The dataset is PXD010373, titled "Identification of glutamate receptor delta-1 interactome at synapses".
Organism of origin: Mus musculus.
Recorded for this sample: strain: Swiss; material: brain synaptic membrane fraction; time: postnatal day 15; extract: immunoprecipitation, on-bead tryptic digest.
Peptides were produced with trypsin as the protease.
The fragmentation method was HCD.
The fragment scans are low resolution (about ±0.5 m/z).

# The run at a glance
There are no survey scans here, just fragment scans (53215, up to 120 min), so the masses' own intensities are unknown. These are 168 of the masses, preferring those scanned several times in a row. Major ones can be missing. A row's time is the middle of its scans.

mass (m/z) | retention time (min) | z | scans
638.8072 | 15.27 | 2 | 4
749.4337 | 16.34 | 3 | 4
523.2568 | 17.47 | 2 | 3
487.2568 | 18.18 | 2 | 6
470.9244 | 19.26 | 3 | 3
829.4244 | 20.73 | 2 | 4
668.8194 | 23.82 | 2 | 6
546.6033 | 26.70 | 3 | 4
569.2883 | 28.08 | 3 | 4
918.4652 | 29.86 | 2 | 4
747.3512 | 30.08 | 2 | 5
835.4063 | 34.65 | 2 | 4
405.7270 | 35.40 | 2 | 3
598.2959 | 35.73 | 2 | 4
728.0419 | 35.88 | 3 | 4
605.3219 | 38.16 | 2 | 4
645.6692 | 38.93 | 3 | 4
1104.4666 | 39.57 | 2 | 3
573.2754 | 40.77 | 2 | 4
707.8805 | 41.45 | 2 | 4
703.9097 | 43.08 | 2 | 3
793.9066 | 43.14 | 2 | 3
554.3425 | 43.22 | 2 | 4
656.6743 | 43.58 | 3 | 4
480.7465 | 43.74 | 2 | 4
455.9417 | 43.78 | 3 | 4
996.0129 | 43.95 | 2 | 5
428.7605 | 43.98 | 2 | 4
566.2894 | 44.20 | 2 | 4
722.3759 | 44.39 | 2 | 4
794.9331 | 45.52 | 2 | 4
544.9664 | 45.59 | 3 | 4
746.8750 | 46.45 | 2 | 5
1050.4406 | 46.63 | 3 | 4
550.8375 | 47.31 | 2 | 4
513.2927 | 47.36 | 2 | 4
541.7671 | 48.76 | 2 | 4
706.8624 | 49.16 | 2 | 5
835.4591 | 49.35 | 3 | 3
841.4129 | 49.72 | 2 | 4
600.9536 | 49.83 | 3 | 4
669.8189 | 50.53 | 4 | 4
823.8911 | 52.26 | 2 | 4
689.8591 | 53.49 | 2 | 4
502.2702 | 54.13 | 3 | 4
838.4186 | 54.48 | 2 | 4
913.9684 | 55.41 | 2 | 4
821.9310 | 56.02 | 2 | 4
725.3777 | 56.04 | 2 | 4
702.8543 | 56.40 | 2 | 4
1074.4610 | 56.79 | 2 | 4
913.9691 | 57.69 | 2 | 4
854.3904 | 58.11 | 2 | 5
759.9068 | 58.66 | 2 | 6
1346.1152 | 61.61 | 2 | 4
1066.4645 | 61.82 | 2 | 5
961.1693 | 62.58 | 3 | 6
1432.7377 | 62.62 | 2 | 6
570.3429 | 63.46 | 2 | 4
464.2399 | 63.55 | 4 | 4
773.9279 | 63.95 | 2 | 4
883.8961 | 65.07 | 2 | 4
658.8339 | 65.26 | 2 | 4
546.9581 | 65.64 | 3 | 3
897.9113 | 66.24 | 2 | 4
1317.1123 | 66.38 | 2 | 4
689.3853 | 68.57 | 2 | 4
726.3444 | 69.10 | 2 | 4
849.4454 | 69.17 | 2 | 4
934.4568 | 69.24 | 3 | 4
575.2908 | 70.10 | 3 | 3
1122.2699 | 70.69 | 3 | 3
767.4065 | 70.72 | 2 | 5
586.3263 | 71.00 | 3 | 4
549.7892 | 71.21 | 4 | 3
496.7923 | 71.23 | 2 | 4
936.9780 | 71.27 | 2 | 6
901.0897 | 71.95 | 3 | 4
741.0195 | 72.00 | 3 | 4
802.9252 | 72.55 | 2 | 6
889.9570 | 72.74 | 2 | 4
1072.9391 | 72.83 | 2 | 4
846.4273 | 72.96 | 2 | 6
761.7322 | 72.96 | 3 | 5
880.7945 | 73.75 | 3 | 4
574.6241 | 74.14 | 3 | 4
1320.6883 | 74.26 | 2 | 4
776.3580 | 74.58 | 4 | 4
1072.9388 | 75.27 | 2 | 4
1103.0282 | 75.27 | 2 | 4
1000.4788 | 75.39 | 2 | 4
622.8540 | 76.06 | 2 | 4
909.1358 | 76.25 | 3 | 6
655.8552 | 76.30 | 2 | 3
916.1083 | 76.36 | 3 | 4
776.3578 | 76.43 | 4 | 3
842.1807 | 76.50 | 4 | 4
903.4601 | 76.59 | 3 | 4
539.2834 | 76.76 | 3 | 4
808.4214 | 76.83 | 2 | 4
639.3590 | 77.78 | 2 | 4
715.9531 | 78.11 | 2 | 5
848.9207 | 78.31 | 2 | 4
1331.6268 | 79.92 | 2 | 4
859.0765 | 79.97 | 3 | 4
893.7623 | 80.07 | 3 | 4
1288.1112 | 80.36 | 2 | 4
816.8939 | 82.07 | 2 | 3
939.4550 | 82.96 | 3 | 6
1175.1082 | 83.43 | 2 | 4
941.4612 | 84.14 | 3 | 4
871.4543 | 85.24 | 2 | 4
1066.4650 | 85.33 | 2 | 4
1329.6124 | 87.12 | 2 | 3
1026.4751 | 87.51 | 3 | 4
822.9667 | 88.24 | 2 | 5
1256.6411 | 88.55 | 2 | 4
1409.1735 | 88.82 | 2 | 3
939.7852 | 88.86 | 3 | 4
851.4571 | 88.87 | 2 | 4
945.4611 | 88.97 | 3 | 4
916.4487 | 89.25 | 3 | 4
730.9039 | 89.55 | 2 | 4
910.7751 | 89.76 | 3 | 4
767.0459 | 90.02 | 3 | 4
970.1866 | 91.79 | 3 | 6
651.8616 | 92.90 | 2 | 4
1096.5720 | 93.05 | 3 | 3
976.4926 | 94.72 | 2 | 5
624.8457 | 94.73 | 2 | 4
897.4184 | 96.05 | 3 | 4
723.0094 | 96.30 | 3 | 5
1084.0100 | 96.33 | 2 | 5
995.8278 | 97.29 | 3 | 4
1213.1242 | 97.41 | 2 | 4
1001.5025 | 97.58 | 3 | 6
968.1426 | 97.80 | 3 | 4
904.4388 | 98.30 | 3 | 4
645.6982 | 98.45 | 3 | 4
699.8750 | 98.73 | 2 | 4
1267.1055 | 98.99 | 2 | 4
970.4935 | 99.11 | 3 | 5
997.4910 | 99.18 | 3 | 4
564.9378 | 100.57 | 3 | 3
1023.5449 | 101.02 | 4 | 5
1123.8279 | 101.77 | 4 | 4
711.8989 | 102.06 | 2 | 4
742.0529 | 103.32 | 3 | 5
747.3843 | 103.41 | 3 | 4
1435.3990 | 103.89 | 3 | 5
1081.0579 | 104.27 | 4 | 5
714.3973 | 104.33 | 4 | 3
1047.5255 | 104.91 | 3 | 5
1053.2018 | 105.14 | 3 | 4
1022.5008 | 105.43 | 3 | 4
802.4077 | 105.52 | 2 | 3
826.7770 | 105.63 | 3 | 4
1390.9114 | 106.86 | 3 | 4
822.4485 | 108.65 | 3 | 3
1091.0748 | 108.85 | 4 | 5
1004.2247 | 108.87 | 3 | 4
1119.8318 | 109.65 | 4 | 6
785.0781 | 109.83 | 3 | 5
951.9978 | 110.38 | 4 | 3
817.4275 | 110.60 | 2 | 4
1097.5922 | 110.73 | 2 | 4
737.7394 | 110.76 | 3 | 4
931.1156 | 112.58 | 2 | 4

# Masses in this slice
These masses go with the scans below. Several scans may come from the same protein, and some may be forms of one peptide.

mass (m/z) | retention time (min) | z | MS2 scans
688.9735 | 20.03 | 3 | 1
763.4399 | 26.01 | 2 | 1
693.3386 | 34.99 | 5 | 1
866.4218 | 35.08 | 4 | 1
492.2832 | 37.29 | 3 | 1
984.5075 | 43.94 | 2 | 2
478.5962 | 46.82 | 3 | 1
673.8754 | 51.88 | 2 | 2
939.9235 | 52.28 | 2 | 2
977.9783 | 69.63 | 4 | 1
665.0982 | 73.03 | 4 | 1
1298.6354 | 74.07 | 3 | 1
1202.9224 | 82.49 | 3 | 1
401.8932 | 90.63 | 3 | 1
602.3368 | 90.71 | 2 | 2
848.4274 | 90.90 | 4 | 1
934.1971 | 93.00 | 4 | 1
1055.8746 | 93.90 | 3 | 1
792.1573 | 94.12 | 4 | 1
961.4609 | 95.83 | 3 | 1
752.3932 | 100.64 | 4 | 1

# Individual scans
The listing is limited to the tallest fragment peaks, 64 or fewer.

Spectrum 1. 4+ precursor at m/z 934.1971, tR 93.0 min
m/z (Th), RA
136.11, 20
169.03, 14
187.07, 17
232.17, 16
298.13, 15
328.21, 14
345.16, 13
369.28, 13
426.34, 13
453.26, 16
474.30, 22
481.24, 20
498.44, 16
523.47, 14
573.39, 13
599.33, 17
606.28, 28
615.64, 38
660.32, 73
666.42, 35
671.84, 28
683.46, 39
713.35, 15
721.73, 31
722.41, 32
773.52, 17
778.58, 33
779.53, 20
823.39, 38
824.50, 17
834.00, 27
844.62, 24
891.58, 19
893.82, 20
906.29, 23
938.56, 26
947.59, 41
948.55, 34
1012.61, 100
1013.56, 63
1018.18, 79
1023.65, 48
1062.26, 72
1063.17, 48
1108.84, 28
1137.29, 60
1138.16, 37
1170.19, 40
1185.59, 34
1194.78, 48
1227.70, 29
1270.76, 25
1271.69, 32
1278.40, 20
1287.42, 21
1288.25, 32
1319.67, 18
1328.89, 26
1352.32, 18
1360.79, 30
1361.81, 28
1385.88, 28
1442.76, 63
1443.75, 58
Fragment ions: 1012.61 [y17^2] | 1018.18 [y27^3] | 1062.26 [y18^2] | 947.59 [b9-NH3 or y16^2] | 1170.19 [y20^2] | 683.46 [b6] | 666.42 [b6-NH3] | 1227.70 [y21^2] | 1385.88 [y24^2] | 834.00 [y14^2] | 1328.89 [y23^2] | 1319.67 [y11-H2O or y23-H2O^2] | 599.33 [y5-H2O] | 426.34 [y7^2 or b8^2]
Match: QTLINIPALNDSDSEVEDISEIESNRSFSPEER
How sure: probable, 90%
Runners-up: GGVNGLTGDLEFGENGGNPNVHFEILGTNYGEELGR isolated at M+1 [outside chance, 5%]
Source protein: Tight junction protein 2 (Tjp2, Q9Z0U1)

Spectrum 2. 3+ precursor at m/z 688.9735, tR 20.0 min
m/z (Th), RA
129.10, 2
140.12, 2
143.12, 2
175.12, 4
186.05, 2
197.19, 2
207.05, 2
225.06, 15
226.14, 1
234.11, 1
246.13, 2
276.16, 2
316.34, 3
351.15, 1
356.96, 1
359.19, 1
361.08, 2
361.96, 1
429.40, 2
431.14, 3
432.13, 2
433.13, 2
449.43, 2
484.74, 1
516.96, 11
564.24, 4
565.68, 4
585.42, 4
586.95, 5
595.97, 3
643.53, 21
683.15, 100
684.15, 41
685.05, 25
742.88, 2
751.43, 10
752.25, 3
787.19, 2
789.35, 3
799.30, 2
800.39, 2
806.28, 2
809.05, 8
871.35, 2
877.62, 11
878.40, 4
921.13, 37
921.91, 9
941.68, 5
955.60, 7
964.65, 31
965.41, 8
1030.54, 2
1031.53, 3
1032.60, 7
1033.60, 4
Fragment ions: 683.15 [parent-H2O^3] | 921.13 [y15^2] | 964.65 [y16^2] | 643.53 [y16^3] | 225.06 [b2] | 516.96 [b9^2] | 877.62 [y14^2] | 751.43 [y12^2] | 809.05 [y13^2] | 1032.60 [b9] | 955.60 [y16-H2O^2] | 175.12 [y1] | 564.24 [b5] | 316.34 [y5^2] | 431.14 [b4-H2O]
Match: HSSHDMLSHSWEGNRER
How sure: secure, 99%
Runners-up: none
Source protein: Tight junction protein 2 (Tjp2, Q9Z0U1)

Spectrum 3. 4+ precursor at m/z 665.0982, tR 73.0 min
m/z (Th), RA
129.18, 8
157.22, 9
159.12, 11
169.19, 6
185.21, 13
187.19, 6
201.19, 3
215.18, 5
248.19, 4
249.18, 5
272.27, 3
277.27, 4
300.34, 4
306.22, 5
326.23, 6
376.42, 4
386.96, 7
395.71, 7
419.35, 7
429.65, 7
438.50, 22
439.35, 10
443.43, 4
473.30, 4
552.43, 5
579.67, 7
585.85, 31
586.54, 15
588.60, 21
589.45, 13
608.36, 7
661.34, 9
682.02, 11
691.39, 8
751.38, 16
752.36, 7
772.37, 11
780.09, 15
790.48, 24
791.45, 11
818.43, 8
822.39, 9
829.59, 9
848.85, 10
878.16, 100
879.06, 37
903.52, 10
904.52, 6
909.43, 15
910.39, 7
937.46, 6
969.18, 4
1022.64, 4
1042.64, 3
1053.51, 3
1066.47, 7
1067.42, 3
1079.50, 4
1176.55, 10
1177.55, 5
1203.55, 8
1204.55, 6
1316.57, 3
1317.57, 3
Fragment ions: 878.16 [y16^2] | 585.85 [y16^3] | 790.48 [b7] | 780.09 [y14^2] | 185.21 [b2] | 772.37 [b7-H2O] | 791.45 [b7 M+1] | 903.52 [b8] | 848.85 [y23^3] | 157.22 [a2] | 829.59 [y15^2] | 1203.55 [y11] | 129.18 [y1-H2O] | 395.71 [b7^2] | 608.36 [y6] | 1066.47 [y10] | 1204.55 [y11 M+1] | 937.46 [y9] | 248.19 [y2] | 300.34 [b3] | 969.18 [b17^2] | 1067.42 [y10 M+1] | 272.27 [a3] | 1316.57 [y12] | 1317.57 [y12 M+1]
Match: IADFKNTLPVELLHESELSGSETK
How sure: secure, 99%
Runners-up: none
Source protein: Reticulon-3 (Rtn3, Q9ES97)

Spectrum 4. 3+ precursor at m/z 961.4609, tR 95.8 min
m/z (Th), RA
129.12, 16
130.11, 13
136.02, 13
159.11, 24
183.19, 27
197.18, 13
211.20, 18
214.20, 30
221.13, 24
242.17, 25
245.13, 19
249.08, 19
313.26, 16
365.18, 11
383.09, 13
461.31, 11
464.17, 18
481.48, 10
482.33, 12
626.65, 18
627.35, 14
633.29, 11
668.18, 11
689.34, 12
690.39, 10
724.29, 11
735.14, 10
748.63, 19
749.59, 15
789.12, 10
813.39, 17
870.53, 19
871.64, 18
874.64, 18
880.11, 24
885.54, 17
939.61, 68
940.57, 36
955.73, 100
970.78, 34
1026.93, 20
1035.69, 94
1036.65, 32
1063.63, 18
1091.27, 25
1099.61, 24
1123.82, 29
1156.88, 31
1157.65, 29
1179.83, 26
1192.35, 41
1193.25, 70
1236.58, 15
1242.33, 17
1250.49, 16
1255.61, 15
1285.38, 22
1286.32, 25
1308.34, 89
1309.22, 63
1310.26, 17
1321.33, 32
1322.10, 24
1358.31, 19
Fragment ions: 955.73 [parent-H2O^3] | 1035.69 [y17^2] | 1192.35 [y20^2] | 1321.33 [y23^2] | 1156.88 [y19^2] | 214.20 [a2] | 242.17 [b2] | 1099.61 [y18^2] | 159.11 [immonium W] | 748.63 [y6] | 1242.33 [y21^2] | 813.39 [b8] | 129.12 [y1-H2O] | 313.26 [b3] | 482.33 [b5-NH3] | 461.31 [y4]
Match: QLASVADQPFENGFEEMIQWTKEGK
How sure: probable, 90%
Runners-up: none
Source protein: Small ribosomal subunit protein mS31 (Mrps31, Q61733)

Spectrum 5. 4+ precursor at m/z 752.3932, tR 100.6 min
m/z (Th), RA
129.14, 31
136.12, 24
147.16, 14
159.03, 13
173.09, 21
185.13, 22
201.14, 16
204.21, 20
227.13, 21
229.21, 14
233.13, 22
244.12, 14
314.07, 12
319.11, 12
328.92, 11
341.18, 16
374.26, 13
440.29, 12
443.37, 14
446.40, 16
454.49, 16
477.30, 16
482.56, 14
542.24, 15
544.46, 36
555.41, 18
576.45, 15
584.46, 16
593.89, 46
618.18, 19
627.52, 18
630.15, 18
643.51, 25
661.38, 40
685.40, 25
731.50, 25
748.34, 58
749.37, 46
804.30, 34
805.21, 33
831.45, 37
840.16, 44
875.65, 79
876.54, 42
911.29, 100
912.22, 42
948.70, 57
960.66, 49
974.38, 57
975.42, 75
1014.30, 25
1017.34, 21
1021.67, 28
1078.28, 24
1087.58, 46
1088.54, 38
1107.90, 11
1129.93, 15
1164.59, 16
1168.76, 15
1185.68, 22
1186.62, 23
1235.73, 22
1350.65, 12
Fragment ions: 911.29 [y18^2] | 875.65 [y17^2] | 974.38 [b8] | 960.66 [y19^2] | 1087.58 [b9] | 593.89 [b10^2] | 840.16 [y16^2] | 661.38 [b5] | 1088.54 [b9 M+1] | 544.46 [b9^2] | 804.30 [y15^2] | 129.14 [a1 or y1-H2O] | 1186.62 [b10] | 1017.34 [y20^2] | 1164.59 [y10] | 201.14 [b3^2] | 477.30 [y4] | 1129.93 [y22^2] | 244.12 [a2] | 147.16 [y1] | 1350.65 [y12]
Match: RN[+0.9840]EFLSPELVAAASAVADSLPFDKQTTK
How sure: probable, 90%
Runners-up: none
Source protein: Small ribosomal subunit protein mS31 (Mrps31, Q61733)

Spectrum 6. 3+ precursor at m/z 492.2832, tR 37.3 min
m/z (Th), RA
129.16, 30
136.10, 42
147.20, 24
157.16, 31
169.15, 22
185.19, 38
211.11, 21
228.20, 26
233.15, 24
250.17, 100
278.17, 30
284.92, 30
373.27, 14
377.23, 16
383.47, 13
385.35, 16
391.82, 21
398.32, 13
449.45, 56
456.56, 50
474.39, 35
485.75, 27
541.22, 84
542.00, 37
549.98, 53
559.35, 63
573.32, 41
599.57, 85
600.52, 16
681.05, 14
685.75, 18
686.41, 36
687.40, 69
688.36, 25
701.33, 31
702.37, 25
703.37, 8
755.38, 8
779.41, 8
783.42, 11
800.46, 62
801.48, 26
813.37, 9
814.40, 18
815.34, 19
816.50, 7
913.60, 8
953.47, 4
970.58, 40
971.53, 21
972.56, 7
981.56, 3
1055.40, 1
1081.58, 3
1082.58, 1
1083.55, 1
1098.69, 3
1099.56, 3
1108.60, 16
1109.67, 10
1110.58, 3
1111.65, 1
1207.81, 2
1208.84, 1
Fragment ions: 250.17 [a2] | 599.57 [y11^2] | 800.46 [y7] | 549.98 [y10^2] | 136.10 [immonium Y] | 573.32 [y5] | 970.58 [y9] | 686.41 [y6] | 474.39 [y4] | 129.16 [y1-H2O] | 278.17 [b2] | 485.75 [y9^2] | 801.48 [y7 M+1] | 147.20 [y1] | 971.53 [y9 M+1] | 377.23 [b3] | 681.05 [y12^2] | 783.42 [y7-NH3] | 913.60 [y8] | 953.47 [y9-NH3] | 1098.69 [y10] | 1081.58 [y10-NH3] | 1099.56 [y10 M+1] | 1082.58 [y10-NH3 M+1]
Match: NYVQGINLVQAKK
How sure: secure, 99%
Runners-up: none
Source protein: Large ribosomal subunit protein bL12m (Mrpl12, Q9DB15)

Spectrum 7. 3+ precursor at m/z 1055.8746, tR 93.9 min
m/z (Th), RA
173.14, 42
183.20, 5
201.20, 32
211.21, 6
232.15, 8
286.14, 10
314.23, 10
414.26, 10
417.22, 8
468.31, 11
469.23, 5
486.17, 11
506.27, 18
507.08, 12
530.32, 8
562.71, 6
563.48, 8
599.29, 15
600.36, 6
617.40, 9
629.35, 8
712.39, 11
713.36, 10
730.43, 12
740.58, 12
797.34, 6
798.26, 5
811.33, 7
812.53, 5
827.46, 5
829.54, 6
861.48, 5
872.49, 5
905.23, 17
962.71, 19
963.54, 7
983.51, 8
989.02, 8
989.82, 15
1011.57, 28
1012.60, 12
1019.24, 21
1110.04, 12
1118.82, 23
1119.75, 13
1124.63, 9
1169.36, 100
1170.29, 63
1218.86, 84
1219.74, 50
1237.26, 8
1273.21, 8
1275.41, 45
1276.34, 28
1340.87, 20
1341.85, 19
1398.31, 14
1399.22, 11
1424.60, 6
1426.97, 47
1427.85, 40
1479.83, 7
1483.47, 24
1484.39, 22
Fragment ions: 1169.36 [y21^2] | 1218.86 [y22^2 or b23^2] | 1426.97 [y26^2] | 1275.41 [y23^2] | 173.14 [a2] | 201.20 [b2] | 1011.57 [y9] | 1483.47 [y27^2] | 1118.82 [y20^2] | 1019.24 [y18^2] | 1340.87 [y24^2] | 962.71 [y17^2] | 506.27 [y9^2] | 905.23 [y16^2] | 599.29 [b6-H2O] | 1398.31 [y25^2] | 730.43 [y6 or b7] | 1012.60 [y9 M+1] | 712.39 [b7-H2O or y6-H2O] | 486.17 [b5] | 468.31 [b5-H2O] | 314.23 [b3] | 286.14 [a3] | 414.26 [y7^2] | 617.40 [b6] | 1124.63 [y10] | 232.15 [y2] | 1479.83 [y13] | 811.33 [b8-H2O] | 600.36 [b6-H2O M+1] | 829.54 [b8] | 797.34 [y14^2] | 562.71 [y10^2] | 183.20 [b2-H2O] | 861.48 [y15^2] | 827.46 [y7]
Match: SILGDMLVTQALDSQNPEELPSPEQLKGR
How sure: secure, 99%
Runners-up: none
Source protein: 1-phosphatidylinositol 4,5-bisphosphate phosphodiesterase delta-3 (Plcd3, Q8K2J0)

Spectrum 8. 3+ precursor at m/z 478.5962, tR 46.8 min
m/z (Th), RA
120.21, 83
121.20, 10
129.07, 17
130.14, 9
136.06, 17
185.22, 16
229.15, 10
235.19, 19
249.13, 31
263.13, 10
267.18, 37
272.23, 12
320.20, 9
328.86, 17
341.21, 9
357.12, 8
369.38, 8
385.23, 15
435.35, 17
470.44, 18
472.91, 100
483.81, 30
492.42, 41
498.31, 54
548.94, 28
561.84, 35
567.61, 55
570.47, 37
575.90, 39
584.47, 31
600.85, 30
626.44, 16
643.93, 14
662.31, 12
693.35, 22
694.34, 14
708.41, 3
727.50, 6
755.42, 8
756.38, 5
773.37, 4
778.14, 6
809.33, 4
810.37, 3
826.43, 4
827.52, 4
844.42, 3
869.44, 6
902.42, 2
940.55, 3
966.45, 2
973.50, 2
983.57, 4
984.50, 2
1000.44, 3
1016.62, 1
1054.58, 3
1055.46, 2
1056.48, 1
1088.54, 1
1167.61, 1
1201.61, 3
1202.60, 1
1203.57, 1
Fragment ions: 472.91 [parent-H2O^3] | 120.21 [immonium F] | 498.31 [b4] | 492.42 [b8^2] | 267.18 [y2] | 584.47 [b10^2] | 548.94 [b9^2] | 470.44 [a4] | 328.86 [b8^3] | 435.35 [b7^2] | 129.07 [a1] | 626.44 [b5] | 385.23 [b3] | 662.31 [y6-NH3] | 272.23 [b2] | 320.20 [y3-H2O] | 369.38 [b6-H2O^2] | 755.42 [b6] | 869.44 [b7] | 756.38 [b6 M+1] | 983.57 [b8] | 984.50 [b8 M+1] | 966.45 [b8-NH3] | 1167.61 [b10]
Match: RDILKENNIAFT
How sure: secure, 99%
Runners-up: none
Source protein: Small ribosomal subunit protein mS31 (Mrps31, Q61733)

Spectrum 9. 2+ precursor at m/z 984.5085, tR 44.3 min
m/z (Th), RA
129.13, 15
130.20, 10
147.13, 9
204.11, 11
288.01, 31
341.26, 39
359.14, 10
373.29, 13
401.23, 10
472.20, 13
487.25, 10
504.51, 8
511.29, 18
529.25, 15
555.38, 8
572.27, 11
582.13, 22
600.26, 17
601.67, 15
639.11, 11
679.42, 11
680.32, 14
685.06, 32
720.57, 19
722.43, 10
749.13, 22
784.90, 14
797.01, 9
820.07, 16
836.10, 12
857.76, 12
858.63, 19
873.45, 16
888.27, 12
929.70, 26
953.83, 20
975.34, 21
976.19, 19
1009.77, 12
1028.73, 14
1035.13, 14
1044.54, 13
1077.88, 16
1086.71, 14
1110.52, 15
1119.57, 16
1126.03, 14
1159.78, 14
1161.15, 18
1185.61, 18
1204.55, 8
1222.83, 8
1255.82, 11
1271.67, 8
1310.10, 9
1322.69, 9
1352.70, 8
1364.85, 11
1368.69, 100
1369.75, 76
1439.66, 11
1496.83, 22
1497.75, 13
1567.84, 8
Fragment ions: 1368.69 [y12] | 1369.75 [y12 M+1] | 341.26 [y3] | 685.06 [y12^2] | 288.01 [b3] | 1496.83 [y14] | 749.13 [y14^2] | 975.34 [parent-H2O^2] | 720.57 [y13^2] | 511.29 [b6-H2O] | 600.26 [b7] | 1110.52 [b12] | 129.13 [y1-H2O] | 529.25 [b6] | 1497.75 [y14 M+1] | 472.20 [b5] | 373.29 [a4] | 572.27 [a7] | 679.42 [b8-H2O] | 1439.66 [y13] | 401.23 [b4] | 487.25 [y4-NH3] | 147.13 [y1] | 1567.84 [y15] | 1271.67 [y11]
Match: SEALAGAPLDNAPKEYPPK
How sure: secure, 98%
Runners-up: none
Source protein: Large ribosomal subunit protein bL12m (Mrpl12, Q9DB15)

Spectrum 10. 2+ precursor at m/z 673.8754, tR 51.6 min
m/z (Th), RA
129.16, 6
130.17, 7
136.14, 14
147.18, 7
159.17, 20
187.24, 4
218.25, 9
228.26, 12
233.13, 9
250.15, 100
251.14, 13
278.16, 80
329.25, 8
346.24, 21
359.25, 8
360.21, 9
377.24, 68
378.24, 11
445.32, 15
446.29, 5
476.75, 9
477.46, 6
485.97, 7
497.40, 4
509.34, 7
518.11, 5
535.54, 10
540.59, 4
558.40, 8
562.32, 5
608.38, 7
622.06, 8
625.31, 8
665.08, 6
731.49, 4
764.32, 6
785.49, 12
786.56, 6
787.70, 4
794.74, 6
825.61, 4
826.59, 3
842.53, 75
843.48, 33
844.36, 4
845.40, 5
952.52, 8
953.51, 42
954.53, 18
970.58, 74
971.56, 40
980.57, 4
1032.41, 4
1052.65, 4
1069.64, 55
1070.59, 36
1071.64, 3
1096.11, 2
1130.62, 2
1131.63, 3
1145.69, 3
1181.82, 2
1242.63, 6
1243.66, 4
Compared with scan 6, the neutral mass is about 128.09 Da lighter. Recurring here: that scan's b2, b3 and y1. Shifted by that mass: scan 6's y4 to 346.24 (y3 here), y5 to 445.32 (y4 here), y6 to 558.40 (y5 here), y8 to 785.49 (y7 here), y9 to 842.53 (y8 here).
Fragment ions: 250.15 [a2] | 278.16 [b2] | 842.53 [y8] | 970.58 [y9] | 377.24 [b3] | 1069.64 [y10] | 971.56 [y9 M+1] | 1070.59 [y10 M+1] | 843.48 [y8 M+1] | 346.24 [y3] | 445.32 [y4] | 136.14 [immonium Y] | 785.49 [y7] | 378.24 [b3 M+1] | 535.54 [y10^2] | 218.25 [y2] | 360.21 [b3-NH3] | 329.25 [y3-NH3] | 359.25 [b3-H2O] | 558.40 [y5] | 485.97 [y9^2] | 130.17 [y1-NH3] | 147.18 [y1] | 129.16 [y1-H2O] | 786.56 [y7 M+1] | 665.08 [parent-H2O^2] | 446.29 [y4 M+1] | 562.32 [b5] | 1052.65 [y10-NH3]
Match: NYVQGINLVQAK
How sure: secure, 99%
Runners-up: none
Source protein: Large ribosomal subunit protein bL12m (Mrpl12, Q9DB15)

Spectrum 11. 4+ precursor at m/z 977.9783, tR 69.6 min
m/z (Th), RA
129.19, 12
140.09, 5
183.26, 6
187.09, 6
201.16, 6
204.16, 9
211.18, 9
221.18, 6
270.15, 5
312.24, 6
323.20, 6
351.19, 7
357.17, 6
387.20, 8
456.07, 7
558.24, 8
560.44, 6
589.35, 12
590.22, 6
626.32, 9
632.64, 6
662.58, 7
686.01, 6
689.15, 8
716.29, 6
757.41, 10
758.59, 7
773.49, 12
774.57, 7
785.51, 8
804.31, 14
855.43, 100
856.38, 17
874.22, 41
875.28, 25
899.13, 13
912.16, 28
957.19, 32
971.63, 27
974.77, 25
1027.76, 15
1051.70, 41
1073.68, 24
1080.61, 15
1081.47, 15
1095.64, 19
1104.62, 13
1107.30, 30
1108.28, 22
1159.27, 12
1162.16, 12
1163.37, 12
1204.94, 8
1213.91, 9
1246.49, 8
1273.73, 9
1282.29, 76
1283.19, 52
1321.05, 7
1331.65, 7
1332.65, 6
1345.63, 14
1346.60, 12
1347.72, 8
Fragment ions: 855.43 [y25^3] | 1282.29 [y25^2] | 957.19 [y17^2] | 1107.30 [y21^2] | 1073.68 [b23-H2O^2] | 1027.76 [y19^2] | 1345.63 [b13] | 1346.60 [b13 M+1] | 773.49 [b7] | 626.32 [b6] | 785.51 [y6] | 558.24 [b11^2] | 1246.49 [b12] | 1331.65 [y26^2] | 774.57 [b7 M+1] | 456.07 [b4] | 560.44 [y4] | 686.01 [y19^3] | 357.17 [b3]
Match: IQDVGLM[+15.9949]PMGGMVPGPVSAAAPASEAAEEEDVPKQKER isolated at M+1
How sure: uncertain, 45%
Runners-up: IQDVGLMPM[+15.9949]GGMVPGPVSAAAPASEAAEEEDVPKQKER isolated at M+1 [outside chance, 25%]; IQDVGLMPMGGM[+15.9949]VPGPVSAAAPASEAAEEEDVPKQKER isolated at M+1 [outside chance, 15%]
Source protein: Large ribosomal subunit protein bL12m (Mrpl12, Q9DB15)

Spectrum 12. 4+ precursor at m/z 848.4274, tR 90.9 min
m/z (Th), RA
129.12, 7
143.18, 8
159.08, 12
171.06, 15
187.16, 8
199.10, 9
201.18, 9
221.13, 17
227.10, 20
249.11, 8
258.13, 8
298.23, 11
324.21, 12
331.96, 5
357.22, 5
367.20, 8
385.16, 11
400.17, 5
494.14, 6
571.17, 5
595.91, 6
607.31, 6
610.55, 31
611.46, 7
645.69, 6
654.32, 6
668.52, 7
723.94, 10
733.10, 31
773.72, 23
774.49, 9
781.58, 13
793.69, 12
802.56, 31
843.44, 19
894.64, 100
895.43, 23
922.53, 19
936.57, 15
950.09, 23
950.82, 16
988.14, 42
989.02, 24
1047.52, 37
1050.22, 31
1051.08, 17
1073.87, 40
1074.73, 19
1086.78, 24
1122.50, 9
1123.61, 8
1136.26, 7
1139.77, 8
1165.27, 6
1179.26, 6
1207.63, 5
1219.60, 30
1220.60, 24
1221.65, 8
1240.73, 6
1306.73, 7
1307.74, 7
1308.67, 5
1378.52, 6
Fragment ions: 894.64 [b16^2] | 610.55 [y10^2 or b11^2] | 802.56 [y14^2] | 733.10 [b13^2] | 1219.60 [y10] | 1086.78 [b20^2] | 922.53 [y7] | 781.58 [b14^2] | 159.08 [immonium W] | 1122.50 [y9] | 201.18 [y2-NH3] | 1123.61 [y9 M+1] | 668.52 [b12^2] | 1306.73 [y11] | 1307.74 [y11 M+1] | 607.31 [y5] | 494.14 [y4] | 357.22 [b3]
Match: RLSIFADKAFADEPPEPEASPSLWEIEFAK
How sure: probable, 90%
Runners-up: none
Source protein: Small ribosomal subunit protein mS31 (Mrps31, Q61733)

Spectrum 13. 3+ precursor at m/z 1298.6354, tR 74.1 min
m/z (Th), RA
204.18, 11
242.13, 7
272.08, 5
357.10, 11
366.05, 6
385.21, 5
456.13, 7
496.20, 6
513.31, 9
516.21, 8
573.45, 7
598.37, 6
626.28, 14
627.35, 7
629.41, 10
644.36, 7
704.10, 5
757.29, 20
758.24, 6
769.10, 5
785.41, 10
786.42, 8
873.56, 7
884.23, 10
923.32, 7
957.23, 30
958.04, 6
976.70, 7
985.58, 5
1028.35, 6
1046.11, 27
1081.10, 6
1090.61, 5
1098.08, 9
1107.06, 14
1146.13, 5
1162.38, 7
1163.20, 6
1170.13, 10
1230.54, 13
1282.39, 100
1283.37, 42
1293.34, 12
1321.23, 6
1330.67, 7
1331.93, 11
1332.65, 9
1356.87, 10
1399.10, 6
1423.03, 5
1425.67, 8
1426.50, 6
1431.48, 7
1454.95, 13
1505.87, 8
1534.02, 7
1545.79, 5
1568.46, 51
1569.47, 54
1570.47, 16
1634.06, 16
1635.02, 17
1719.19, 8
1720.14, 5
Fragment ions: 1282.39 [y25^2] | 1568.46 [y31^2] | 957.23 [y17^2] | 1046.11 [y31^3] | 757.29 [b7] | 1634.06 [y32^2] | 626.28 [b6] | 1107.06 [y21^2] | 1230.54 [b12] | 1331.93 [y26^2] | 357.10 [b3] | 629.41 [y10^2] | 785.41 [y6] | 1098.08 [y21-H2O^2] | 513.31 [b5] | 1425.67 [y28^2] | 1719.19 [y34^2] | 242.13 [b2] | 456.13 [b4] | 627.35 [b6 M+1] | 758.24 [b7 M+1] | 598.37 [a6] | 496.20 [b5-NH3]
Match: IQDVGLMPMGGMVPGPVSAAAPASEAAEEEDVPKQKER isolated at M+2
How sure: favoured, 80%
Runners-up: IQDVGLMPMGGMVPGPVSAAAPASEAAEEEDVPKQ[+0.9840]KER isolated at M+1 [outside chance, 10%]
Source protein: Large ribosomal subunit protein bL12m (Mrpl12, Q9DB15)

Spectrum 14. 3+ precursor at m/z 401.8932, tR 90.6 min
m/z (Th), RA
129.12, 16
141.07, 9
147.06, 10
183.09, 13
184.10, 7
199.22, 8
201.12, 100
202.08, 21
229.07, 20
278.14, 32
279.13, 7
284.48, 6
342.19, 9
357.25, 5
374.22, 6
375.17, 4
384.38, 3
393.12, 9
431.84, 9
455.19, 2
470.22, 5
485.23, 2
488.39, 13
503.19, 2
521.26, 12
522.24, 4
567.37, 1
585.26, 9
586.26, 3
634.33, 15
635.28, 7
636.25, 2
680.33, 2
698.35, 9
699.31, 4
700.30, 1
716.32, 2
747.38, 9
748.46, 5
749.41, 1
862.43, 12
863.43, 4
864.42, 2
Fragment ions: 201.12 [a2] | 278.14 [y2] | 229.07 [b2] | 129.12 [y1-H2O] | 634.33 [y5] | 488.39 [y8^2] | 862.43 [y7] | 521.26 [y4] | 147.06 [y1] | 342.19 [b3] | 393.12 [y3] | 431.84 [y7^2] | 747.38 [y6] | 635.28 [y5 M+1] | 374.22 [y6^2] | 748.46 [y6 M+1] | 863.43 [y7 M+1] | 522.24 [y4 M+1] | 503.19 [y4-H2O]
Match: DLLDIIKDMK
How sure: secure, 99%
Runners-up: none
Source protein: Small ribosomal subunit protein mS31 (Mrps31, Q61733)

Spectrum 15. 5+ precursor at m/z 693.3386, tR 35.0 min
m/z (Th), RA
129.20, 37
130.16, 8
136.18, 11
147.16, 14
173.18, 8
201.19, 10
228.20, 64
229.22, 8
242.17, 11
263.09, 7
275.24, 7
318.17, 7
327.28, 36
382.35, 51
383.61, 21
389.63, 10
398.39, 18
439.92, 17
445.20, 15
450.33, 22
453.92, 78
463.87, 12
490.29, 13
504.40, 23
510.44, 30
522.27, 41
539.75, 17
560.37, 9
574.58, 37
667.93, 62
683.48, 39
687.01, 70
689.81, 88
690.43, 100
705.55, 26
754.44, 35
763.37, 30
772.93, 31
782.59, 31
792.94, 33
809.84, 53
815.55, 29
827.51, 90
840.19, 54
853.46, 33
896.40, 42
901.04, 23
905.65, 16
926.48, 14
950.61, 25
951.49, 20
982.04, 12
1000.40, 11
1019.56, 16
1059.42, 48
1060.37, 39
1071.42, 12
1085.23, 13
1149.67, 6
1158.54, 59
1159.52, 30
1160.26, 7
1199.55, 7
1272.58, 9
Fragment ions: 827.51 [b14^2] | 689.81 [parent-H2O^5] | 453.92 [b8^2] | 1158.54 [y19^2 or b20^2] | 840.19 [y14^2] | 382.35 [y6^2] | 574.58 [b10^2] | 129.20 [y1-H2O] | 853.46 [y21^3] | 772.93 [y19^3] | 782.59 [y13^2] | 510.44 [b9^2] | 763.37 [y6] | 705.55 [b12^2] | 950.61 [b16^2] | 901.04 [b23^3] | 450.33 [y3] | 905.65 [y15^2] | 1019.56 [b9] | 147.16 [y1] | 1085.23 [y18^2 or b19-H2O^2] | 242.17 [b3-H2O] | 389.63 [b7^2] | 560.37 [y14^3]
Match: ASTRPQHQIQFDEDMDSSLKQEKPTDFRK
How sure: secure, 99%
Runners-up: none
Source protein: Small ribosomal subunit protein mS31 (Mrps31, Q61733)

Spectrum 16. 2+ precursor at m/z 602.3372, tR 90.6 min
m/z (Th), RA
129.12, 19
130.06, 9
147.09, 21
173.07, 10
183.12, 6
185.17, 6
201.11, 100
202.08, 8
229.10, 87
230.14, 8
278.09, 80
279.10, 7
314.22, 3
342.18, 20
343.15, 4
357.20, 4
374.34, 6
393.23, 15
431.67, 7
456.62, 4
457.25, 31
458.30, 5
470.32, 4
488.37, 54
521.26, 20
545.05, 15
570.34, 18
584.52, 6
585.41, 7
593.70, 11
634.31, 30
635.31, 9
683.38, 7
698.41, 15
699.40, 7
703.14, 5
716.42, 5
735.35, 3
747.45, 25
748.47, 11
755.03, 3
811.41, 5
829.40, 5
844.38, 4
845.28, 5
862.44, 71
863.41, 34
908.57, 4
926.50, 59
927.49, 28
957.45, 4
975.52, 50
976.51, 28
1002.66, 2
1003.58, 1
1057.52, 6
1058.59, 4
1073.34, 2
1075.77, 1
Same neutral mass as scan 14, at another charge and at about the same time. The peaks in common include that scan's y3, y4, y5, y6, y6^2, y7, y7^2 and y8^2.
Fragment ions: 201.11 [a2] | 229.10 [b2] | 278.09 [y2] | 862.44 [y7] | 926.50 [b8] | 488.37 [y8^2] | 975.52 [y8] | 863.41 [y7 M+1] | 457.25 [b4] | 634.31 [y5] | 927.49 [b8 M+1] | 976.51 [y8 M+1] | 747.45 [y6] | 147.09 [y1] | 521.26 [y4] | 342.18 [b3] | 129.12 [y1-H2O] | 570.34 [b5] | 545.05 [y9^2] | 393.23 [y3] | 748.47 [y6 M+1] | 635.31 [y5 M+1] | 431.67 [y7^2] | 683.38 [b6] | 1057.52 [b9] | 374.34 [y6^2] | 458.30 [b4 M+1] | 811.41 [b7] | 844.38 [y7-H2O] | 908.57 [b8-H2O] | 1058.59 [b9 M+1] | 957.45 [y8-H2O] | 314.22 [a3]
Match: DLLDIIKDMK
How sure: secure, 99%
Runners-up: none
Source protein: Small ribosomal subunit protein mS31 (Mrps31, Q61733)

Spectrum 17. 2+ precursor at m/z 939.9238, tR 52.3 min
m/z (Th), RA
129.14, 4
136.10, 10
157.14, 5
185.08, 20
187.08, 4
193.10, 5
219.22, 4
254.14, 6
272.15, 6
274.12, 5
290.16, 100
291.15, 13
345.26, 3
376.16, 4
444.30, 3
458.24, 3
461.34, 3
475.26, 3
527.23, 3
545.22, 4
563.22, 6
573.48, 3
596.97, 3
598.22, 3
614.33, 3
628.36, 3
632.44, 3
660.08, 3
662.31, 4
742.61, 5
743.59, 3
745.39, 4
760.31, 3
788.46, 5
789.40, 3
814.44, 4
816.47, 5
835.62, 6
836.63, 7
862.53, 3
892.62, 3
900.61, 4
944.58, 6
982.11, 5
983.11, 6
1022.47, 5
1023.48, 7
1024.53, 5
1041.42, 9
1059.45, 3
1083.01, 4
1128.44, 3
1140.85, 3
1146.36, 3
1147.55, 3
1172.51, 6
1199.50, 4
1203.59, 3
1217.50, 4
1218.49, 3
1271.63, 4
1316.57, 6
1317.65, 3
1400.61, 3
Fragment ions: 290.16 [y3] | 185.08 [b2] | 1041.42 [b11-H2O] | 944.58 [b10] | 563.22 [y6] | 272.15 [y3-H2O] | 157.14 [a2] | 193.10 [y2] | 788.46 [a9] | 816.47 [b9] | 1217.50 [b13] | 745.39 [b8] | 662.31 [y7] | 1199.50 [b13-H2O] | 1059.45 [b11] | 527.23 [b6-H2O] | 1218.49 [b13 M+1] | 1128.44 [b12-H2O] | 598.22 [b7-H2O]
Match: IAAMASAEAQDSAVSGEPSS
How sure: secure, 99%
Runners-up: none
Source protein: Large ribosomal subunit protein mL64 (Gadd45gip1, Q9CR59)

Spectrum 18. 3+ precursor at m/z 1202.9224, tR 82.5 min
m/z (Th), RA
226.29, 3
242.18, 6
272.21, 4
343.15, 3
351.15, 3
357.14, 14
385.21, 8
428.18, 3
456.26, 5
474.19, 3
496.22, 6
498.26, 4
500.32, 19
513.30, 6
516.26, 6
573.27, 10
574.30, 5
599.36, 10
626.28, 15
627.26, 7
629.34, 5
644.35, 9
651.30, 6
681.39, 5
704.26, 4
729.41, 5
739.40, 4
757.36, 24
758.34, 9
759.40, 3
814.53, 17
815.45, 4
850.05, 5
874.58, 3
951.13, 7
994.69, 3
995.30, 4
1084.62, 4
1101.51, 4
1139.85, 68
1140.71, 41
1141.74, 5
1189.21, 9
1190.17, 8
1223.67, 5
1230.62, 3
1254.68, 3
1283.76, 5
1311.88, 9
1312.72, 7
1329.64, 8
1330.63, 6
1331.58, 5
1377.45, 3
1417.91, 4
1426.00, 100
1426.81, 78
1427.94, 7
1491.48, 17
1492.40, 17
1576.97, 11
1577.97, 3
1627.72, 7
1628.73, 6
Fragment ions: 1426.00 [y29^2] | 1139.85 [y23^2] | 757.36 [b7] | 500.32 [y4] | 814.53 [y15^2] | 1491.48 [y30^2] | 626.28 [b6] | 357.14 [b3] | 599.36 [y5] | 758.34 [b7 M+1] | 1189.21 [y24^2] | 1311.88 [y27^2] | 1329.64 [b13] | 385.21 [y3-H2O] | 1627.72 [y15] | 627.26 [b6 M+1] | 242.18 [b2] | 1628.73 [y15 M+1] | 513.30 [b5] | 496.22 [b5-NH3] | 1330.63 [b13 M+1] | 729.41 [a7] | 456.26 [b4] | 1101.51 [y9] | 739.40 [b7-H2O] | 1254.68 [y25^2] | 1230.62 [b12]
Match: IQDVGLMPMGGMVPGPVSAAAPASEAAEEEDVPKQK
How sure: probable, 90%
Runners-up: none
Source protein: Large ribosomal subunit protein bL12m (Mrpl12, Q9DB15)

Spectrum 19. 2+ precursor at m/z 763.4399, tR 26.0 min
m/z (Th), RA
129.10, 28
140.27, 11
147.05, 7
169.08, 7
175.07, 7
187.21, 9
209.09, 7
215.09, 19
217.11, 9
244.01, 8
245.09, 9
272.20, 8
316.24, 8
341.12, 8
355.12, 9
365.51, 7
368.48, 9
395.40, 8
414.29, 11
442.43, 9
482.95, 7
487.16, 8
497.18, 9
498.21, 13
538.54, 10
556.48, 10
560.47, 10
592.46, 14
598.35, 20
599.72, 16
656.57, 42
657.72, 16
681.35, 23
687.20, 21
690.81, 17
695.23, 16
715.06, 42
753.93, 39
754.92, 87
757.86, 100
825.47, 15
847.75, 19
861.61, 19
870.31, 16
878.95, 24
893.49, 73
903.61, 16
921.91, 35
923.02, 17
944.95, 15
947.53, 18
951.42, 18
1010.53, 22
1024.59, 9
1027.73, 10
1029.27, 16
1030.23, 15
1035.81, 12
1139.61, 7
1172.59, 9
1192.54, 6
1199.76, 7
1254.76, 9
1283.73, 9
Fragment ions: 656.57 [y12^2] | 1010.53 [y9] | 598.35 [y5] | 215.09 [b2] | 599.72 [y11^2] | 825.47 [y7] | 498.21 [b5-H2O] | 556.48 [y10^2] | 187.21 [a2] | 1254.76 [b12] | 497.18 [y4] | 272.20 [y2] | 175.07 [y1]
Match: VDLSTANVKTPKPR
How sure: secure, 99%
Runners-up: none
Source protein: Small ribosomal subunit protein mS31 (Mrps31, Q61733)

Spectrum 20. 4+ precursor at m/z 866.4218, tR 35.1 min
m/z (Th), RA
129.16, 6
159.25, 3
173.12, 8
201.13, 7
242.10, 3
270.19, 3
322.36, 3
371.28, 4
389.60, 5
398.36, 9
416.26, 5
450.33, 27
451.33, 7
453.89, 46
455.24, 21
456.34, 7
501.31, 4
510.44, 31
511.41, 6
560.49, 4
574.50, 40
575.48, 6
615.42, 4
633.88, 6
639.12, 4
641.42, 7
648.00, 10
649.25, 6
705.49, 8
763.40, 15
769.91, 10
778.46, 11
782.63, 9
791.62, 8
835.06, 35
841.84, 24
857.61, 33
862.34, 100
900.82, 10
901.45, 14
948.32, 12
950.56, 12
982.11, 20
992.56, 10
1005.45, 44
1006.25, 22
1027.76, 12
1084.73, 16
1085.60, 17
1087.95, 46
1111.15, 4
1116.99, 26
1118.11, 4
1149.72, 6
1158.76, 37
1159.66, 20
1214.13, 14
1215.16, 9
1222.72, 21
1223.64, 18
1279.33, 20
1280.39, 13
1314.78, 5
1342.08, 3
The same neutral mass as scan 15, at another charge and at about the same time. Recurring here: that scan's b10^2, b12^2, b16^2, b23^3, y3, y6, y13^2 and y14^3.
Fragment ions: 862.34 [parent-H2O^4] | 453.89 [b8^2] | 1005.45 [b26^3] | 574.50 [b10^2] | 1158.76 [y19^2] | 510.44 [b9^2] | 450.33 [y3] | 1222.72 [y20^2] | 1279.33 [y21^2] | 763.40 [y6] | 1027.76 [y17^2] | 950.56 [b16^2] | 778.46 [b7] | 900.82 [b23^3] | 769.91 [b13^2] | 648.00 [b11^2] | 398.36 [b4-H2O] | 782.63 [y13^2] | 705.49 [b12^2] | 451.33 [y3 M+1] | 641.42 [b6] | 129.16 [y1-H2O] | 416.26 [b4] | 389.60 [b7^2] | 560.49 [y14^3] | 242.10 [b3-H2O] | 159.25 [b2]
Match: ASTRPQHQIQFDEDMDSSLKQEKPTDFRK
How sure: secure, 99%
Runners-up: none
Source protein: Small ribosomal subunit protein mS31 (Mrps31, Q61733)

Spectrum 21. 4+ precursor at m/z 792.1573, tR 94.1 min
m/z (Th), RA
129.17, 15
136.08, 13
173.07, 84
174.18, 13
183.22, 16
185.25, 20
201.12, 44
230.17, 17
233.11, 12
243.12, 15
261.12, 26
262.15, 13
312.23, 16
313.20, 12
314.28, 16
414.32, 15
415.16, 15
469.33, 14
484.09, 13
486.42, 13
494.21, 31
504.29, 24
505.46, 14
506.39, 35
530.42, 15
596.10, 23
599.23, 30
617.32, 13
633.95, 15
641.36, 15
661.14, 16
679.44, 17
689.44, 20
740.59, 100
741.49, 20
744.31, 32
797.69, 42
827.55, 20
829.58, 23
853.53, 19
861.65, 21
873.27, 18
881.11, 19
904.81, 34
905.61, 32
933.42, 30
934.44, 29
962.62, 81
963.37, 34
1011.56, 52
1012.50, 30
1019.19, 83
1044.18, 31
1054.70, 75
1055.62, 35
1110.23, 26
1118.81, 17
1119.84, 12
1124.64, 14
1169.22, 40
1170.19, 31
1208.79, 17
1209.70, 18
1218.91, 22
The same neutral mass as scan 7, in a different charge state and at about the same time. The peaks in common include scan 7's y10, y14^2, y15^2, y16^2, y17^2, y18^2, y20^2 and y21^2.
Fragment ions: 740.59 [y13^2] | 173.07 [a2] | 1019.19 [y18^2] | 962.62 [y17^2] | 1054.70 [y19^2] | 1011.56 [y9] | 201.12 [b2] | 797.69 [y14^2] | 1169.22 [y21^2] | 506.39 [y9^2] | 904.81 [y16^2] | 1012.50 [y9 M+1] | 599.23 [b6-H2O] | 829.58 [b8] | 1218.91 [y22^2 or b23^2] | 861.65 [y15^2] | 827.55 [y7] | 1209.70 [b23-H2O^2 or y22-H2O^2] | 1118.81 [y20^2] | 314.28 [b3] | 414.32 [y7^2] | 1124.64 [y10] | 617.32 [b6] | 486.42 [b5]
Match: SILGDMLVTQALDSQNPEELPSPEQLKGR
How sure: secure, 99%
Runners-up: none
Source protein: 1-phosphatidylinositol 4,5-bisphosphate phosphodiesterase delta-3 (Plcd3, Q8K2J0)

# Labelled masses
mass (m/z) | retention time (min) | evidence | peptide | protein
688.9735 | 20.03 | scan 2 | HSSHDMLSHSWEGNRER | Tjp2
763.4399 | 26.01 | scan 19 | VDLSTANVKTPKPR | Mrps31
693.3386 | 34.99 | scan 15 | ASTRPQHQIQFDEDMDSSLKQEKPTDFRK | Mrps31
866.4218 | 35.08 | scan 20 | ASTRPQHQIQFDEDMDSSLKQEKPTDFRK | Mrps31
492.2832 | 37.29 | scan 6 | NYVQGINLVQAKK | Mrpl12
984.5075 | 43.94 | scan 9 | SEALAGAPLDNAPKEYPPK | Mrpl12
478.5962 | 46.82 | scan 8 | RDILKENNIAFT | Mrps31
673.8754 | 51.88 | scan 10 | NYVQGINLVQAK | Mrpl12
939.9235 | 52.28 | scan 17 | IAAMASAEAQDSAVSGEPSS | Gadd45gip1
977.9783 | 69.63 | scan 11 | IQDVGLM[+15.9949]PMGGMVPGPVSAAAPASEAAEEEDVPKQKER isolated at M+1 (site uncertain) | Mrpl12
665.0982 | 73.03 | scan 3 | IADFKNTLPVELLHESELSGSETK | Rtn3
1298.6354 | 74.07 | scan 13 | IQDVGLMPMGGMVPGPVSAAAPASEAAEEEDVPKQKER isolated at M+2 (uncertain) | Mrpl12
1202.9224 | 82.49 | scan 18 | IQDVGLMPMGGMVPGPVSAAAPASEAAEEEDVPKQK | Mrpl12
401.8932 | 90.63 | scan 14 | DLLDIIKDMK | Mrps31
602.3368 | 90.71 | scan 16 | DLLDIIKDMK | Mrps31
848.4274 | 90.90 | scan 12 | RLSIFADKAFADEPPEPEASPSLWEIEFAK | Mrps31
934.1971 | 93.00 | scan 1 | QTLINIPALNDSDSEVEDISEIESNRSFSPEER | Tjp2
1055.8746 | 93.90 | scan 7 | SILGDMLVTQALDSQNPEELPSPEQLKGR | Plcd3
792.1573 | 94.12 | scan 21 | SILGDMLVTQALDSQNPEELPSPEQLKGR | Plcd3
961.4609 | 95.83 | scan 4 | QLASVADQPFENGFEEMIQWTKEGK | Mrps31
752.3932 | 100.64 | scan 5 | RN[+0.9840]EFLSPELVAAASAVADSLPFDKQTTK | Mrps31

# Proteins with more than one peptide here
- Scans 1 and 2: 2 peptides of Tight junction protein 2 (Tjp2, Q9Z0U1). These scans cover residues 138-154 and 367-399 of its 1167 residues.
- Scans 4, 5, 8, 12, 14, 15, 16, 19 and 20: 7 peptides of Small ribosomal subunit protein mS31 (Mrps31, Q61733). These scans cover residues 87-110, 136-163, 207-235, 244-298 and 373-384 of its 384 residues.
- Scans 6, 9, 10, 11, 13 and 18: 5 peptides of Large ribosomal subunit protein bL12m (Mrpl12, Q9DB15). These scans cover residues 46-64, 93-130 and 154-166 of its 201 residues.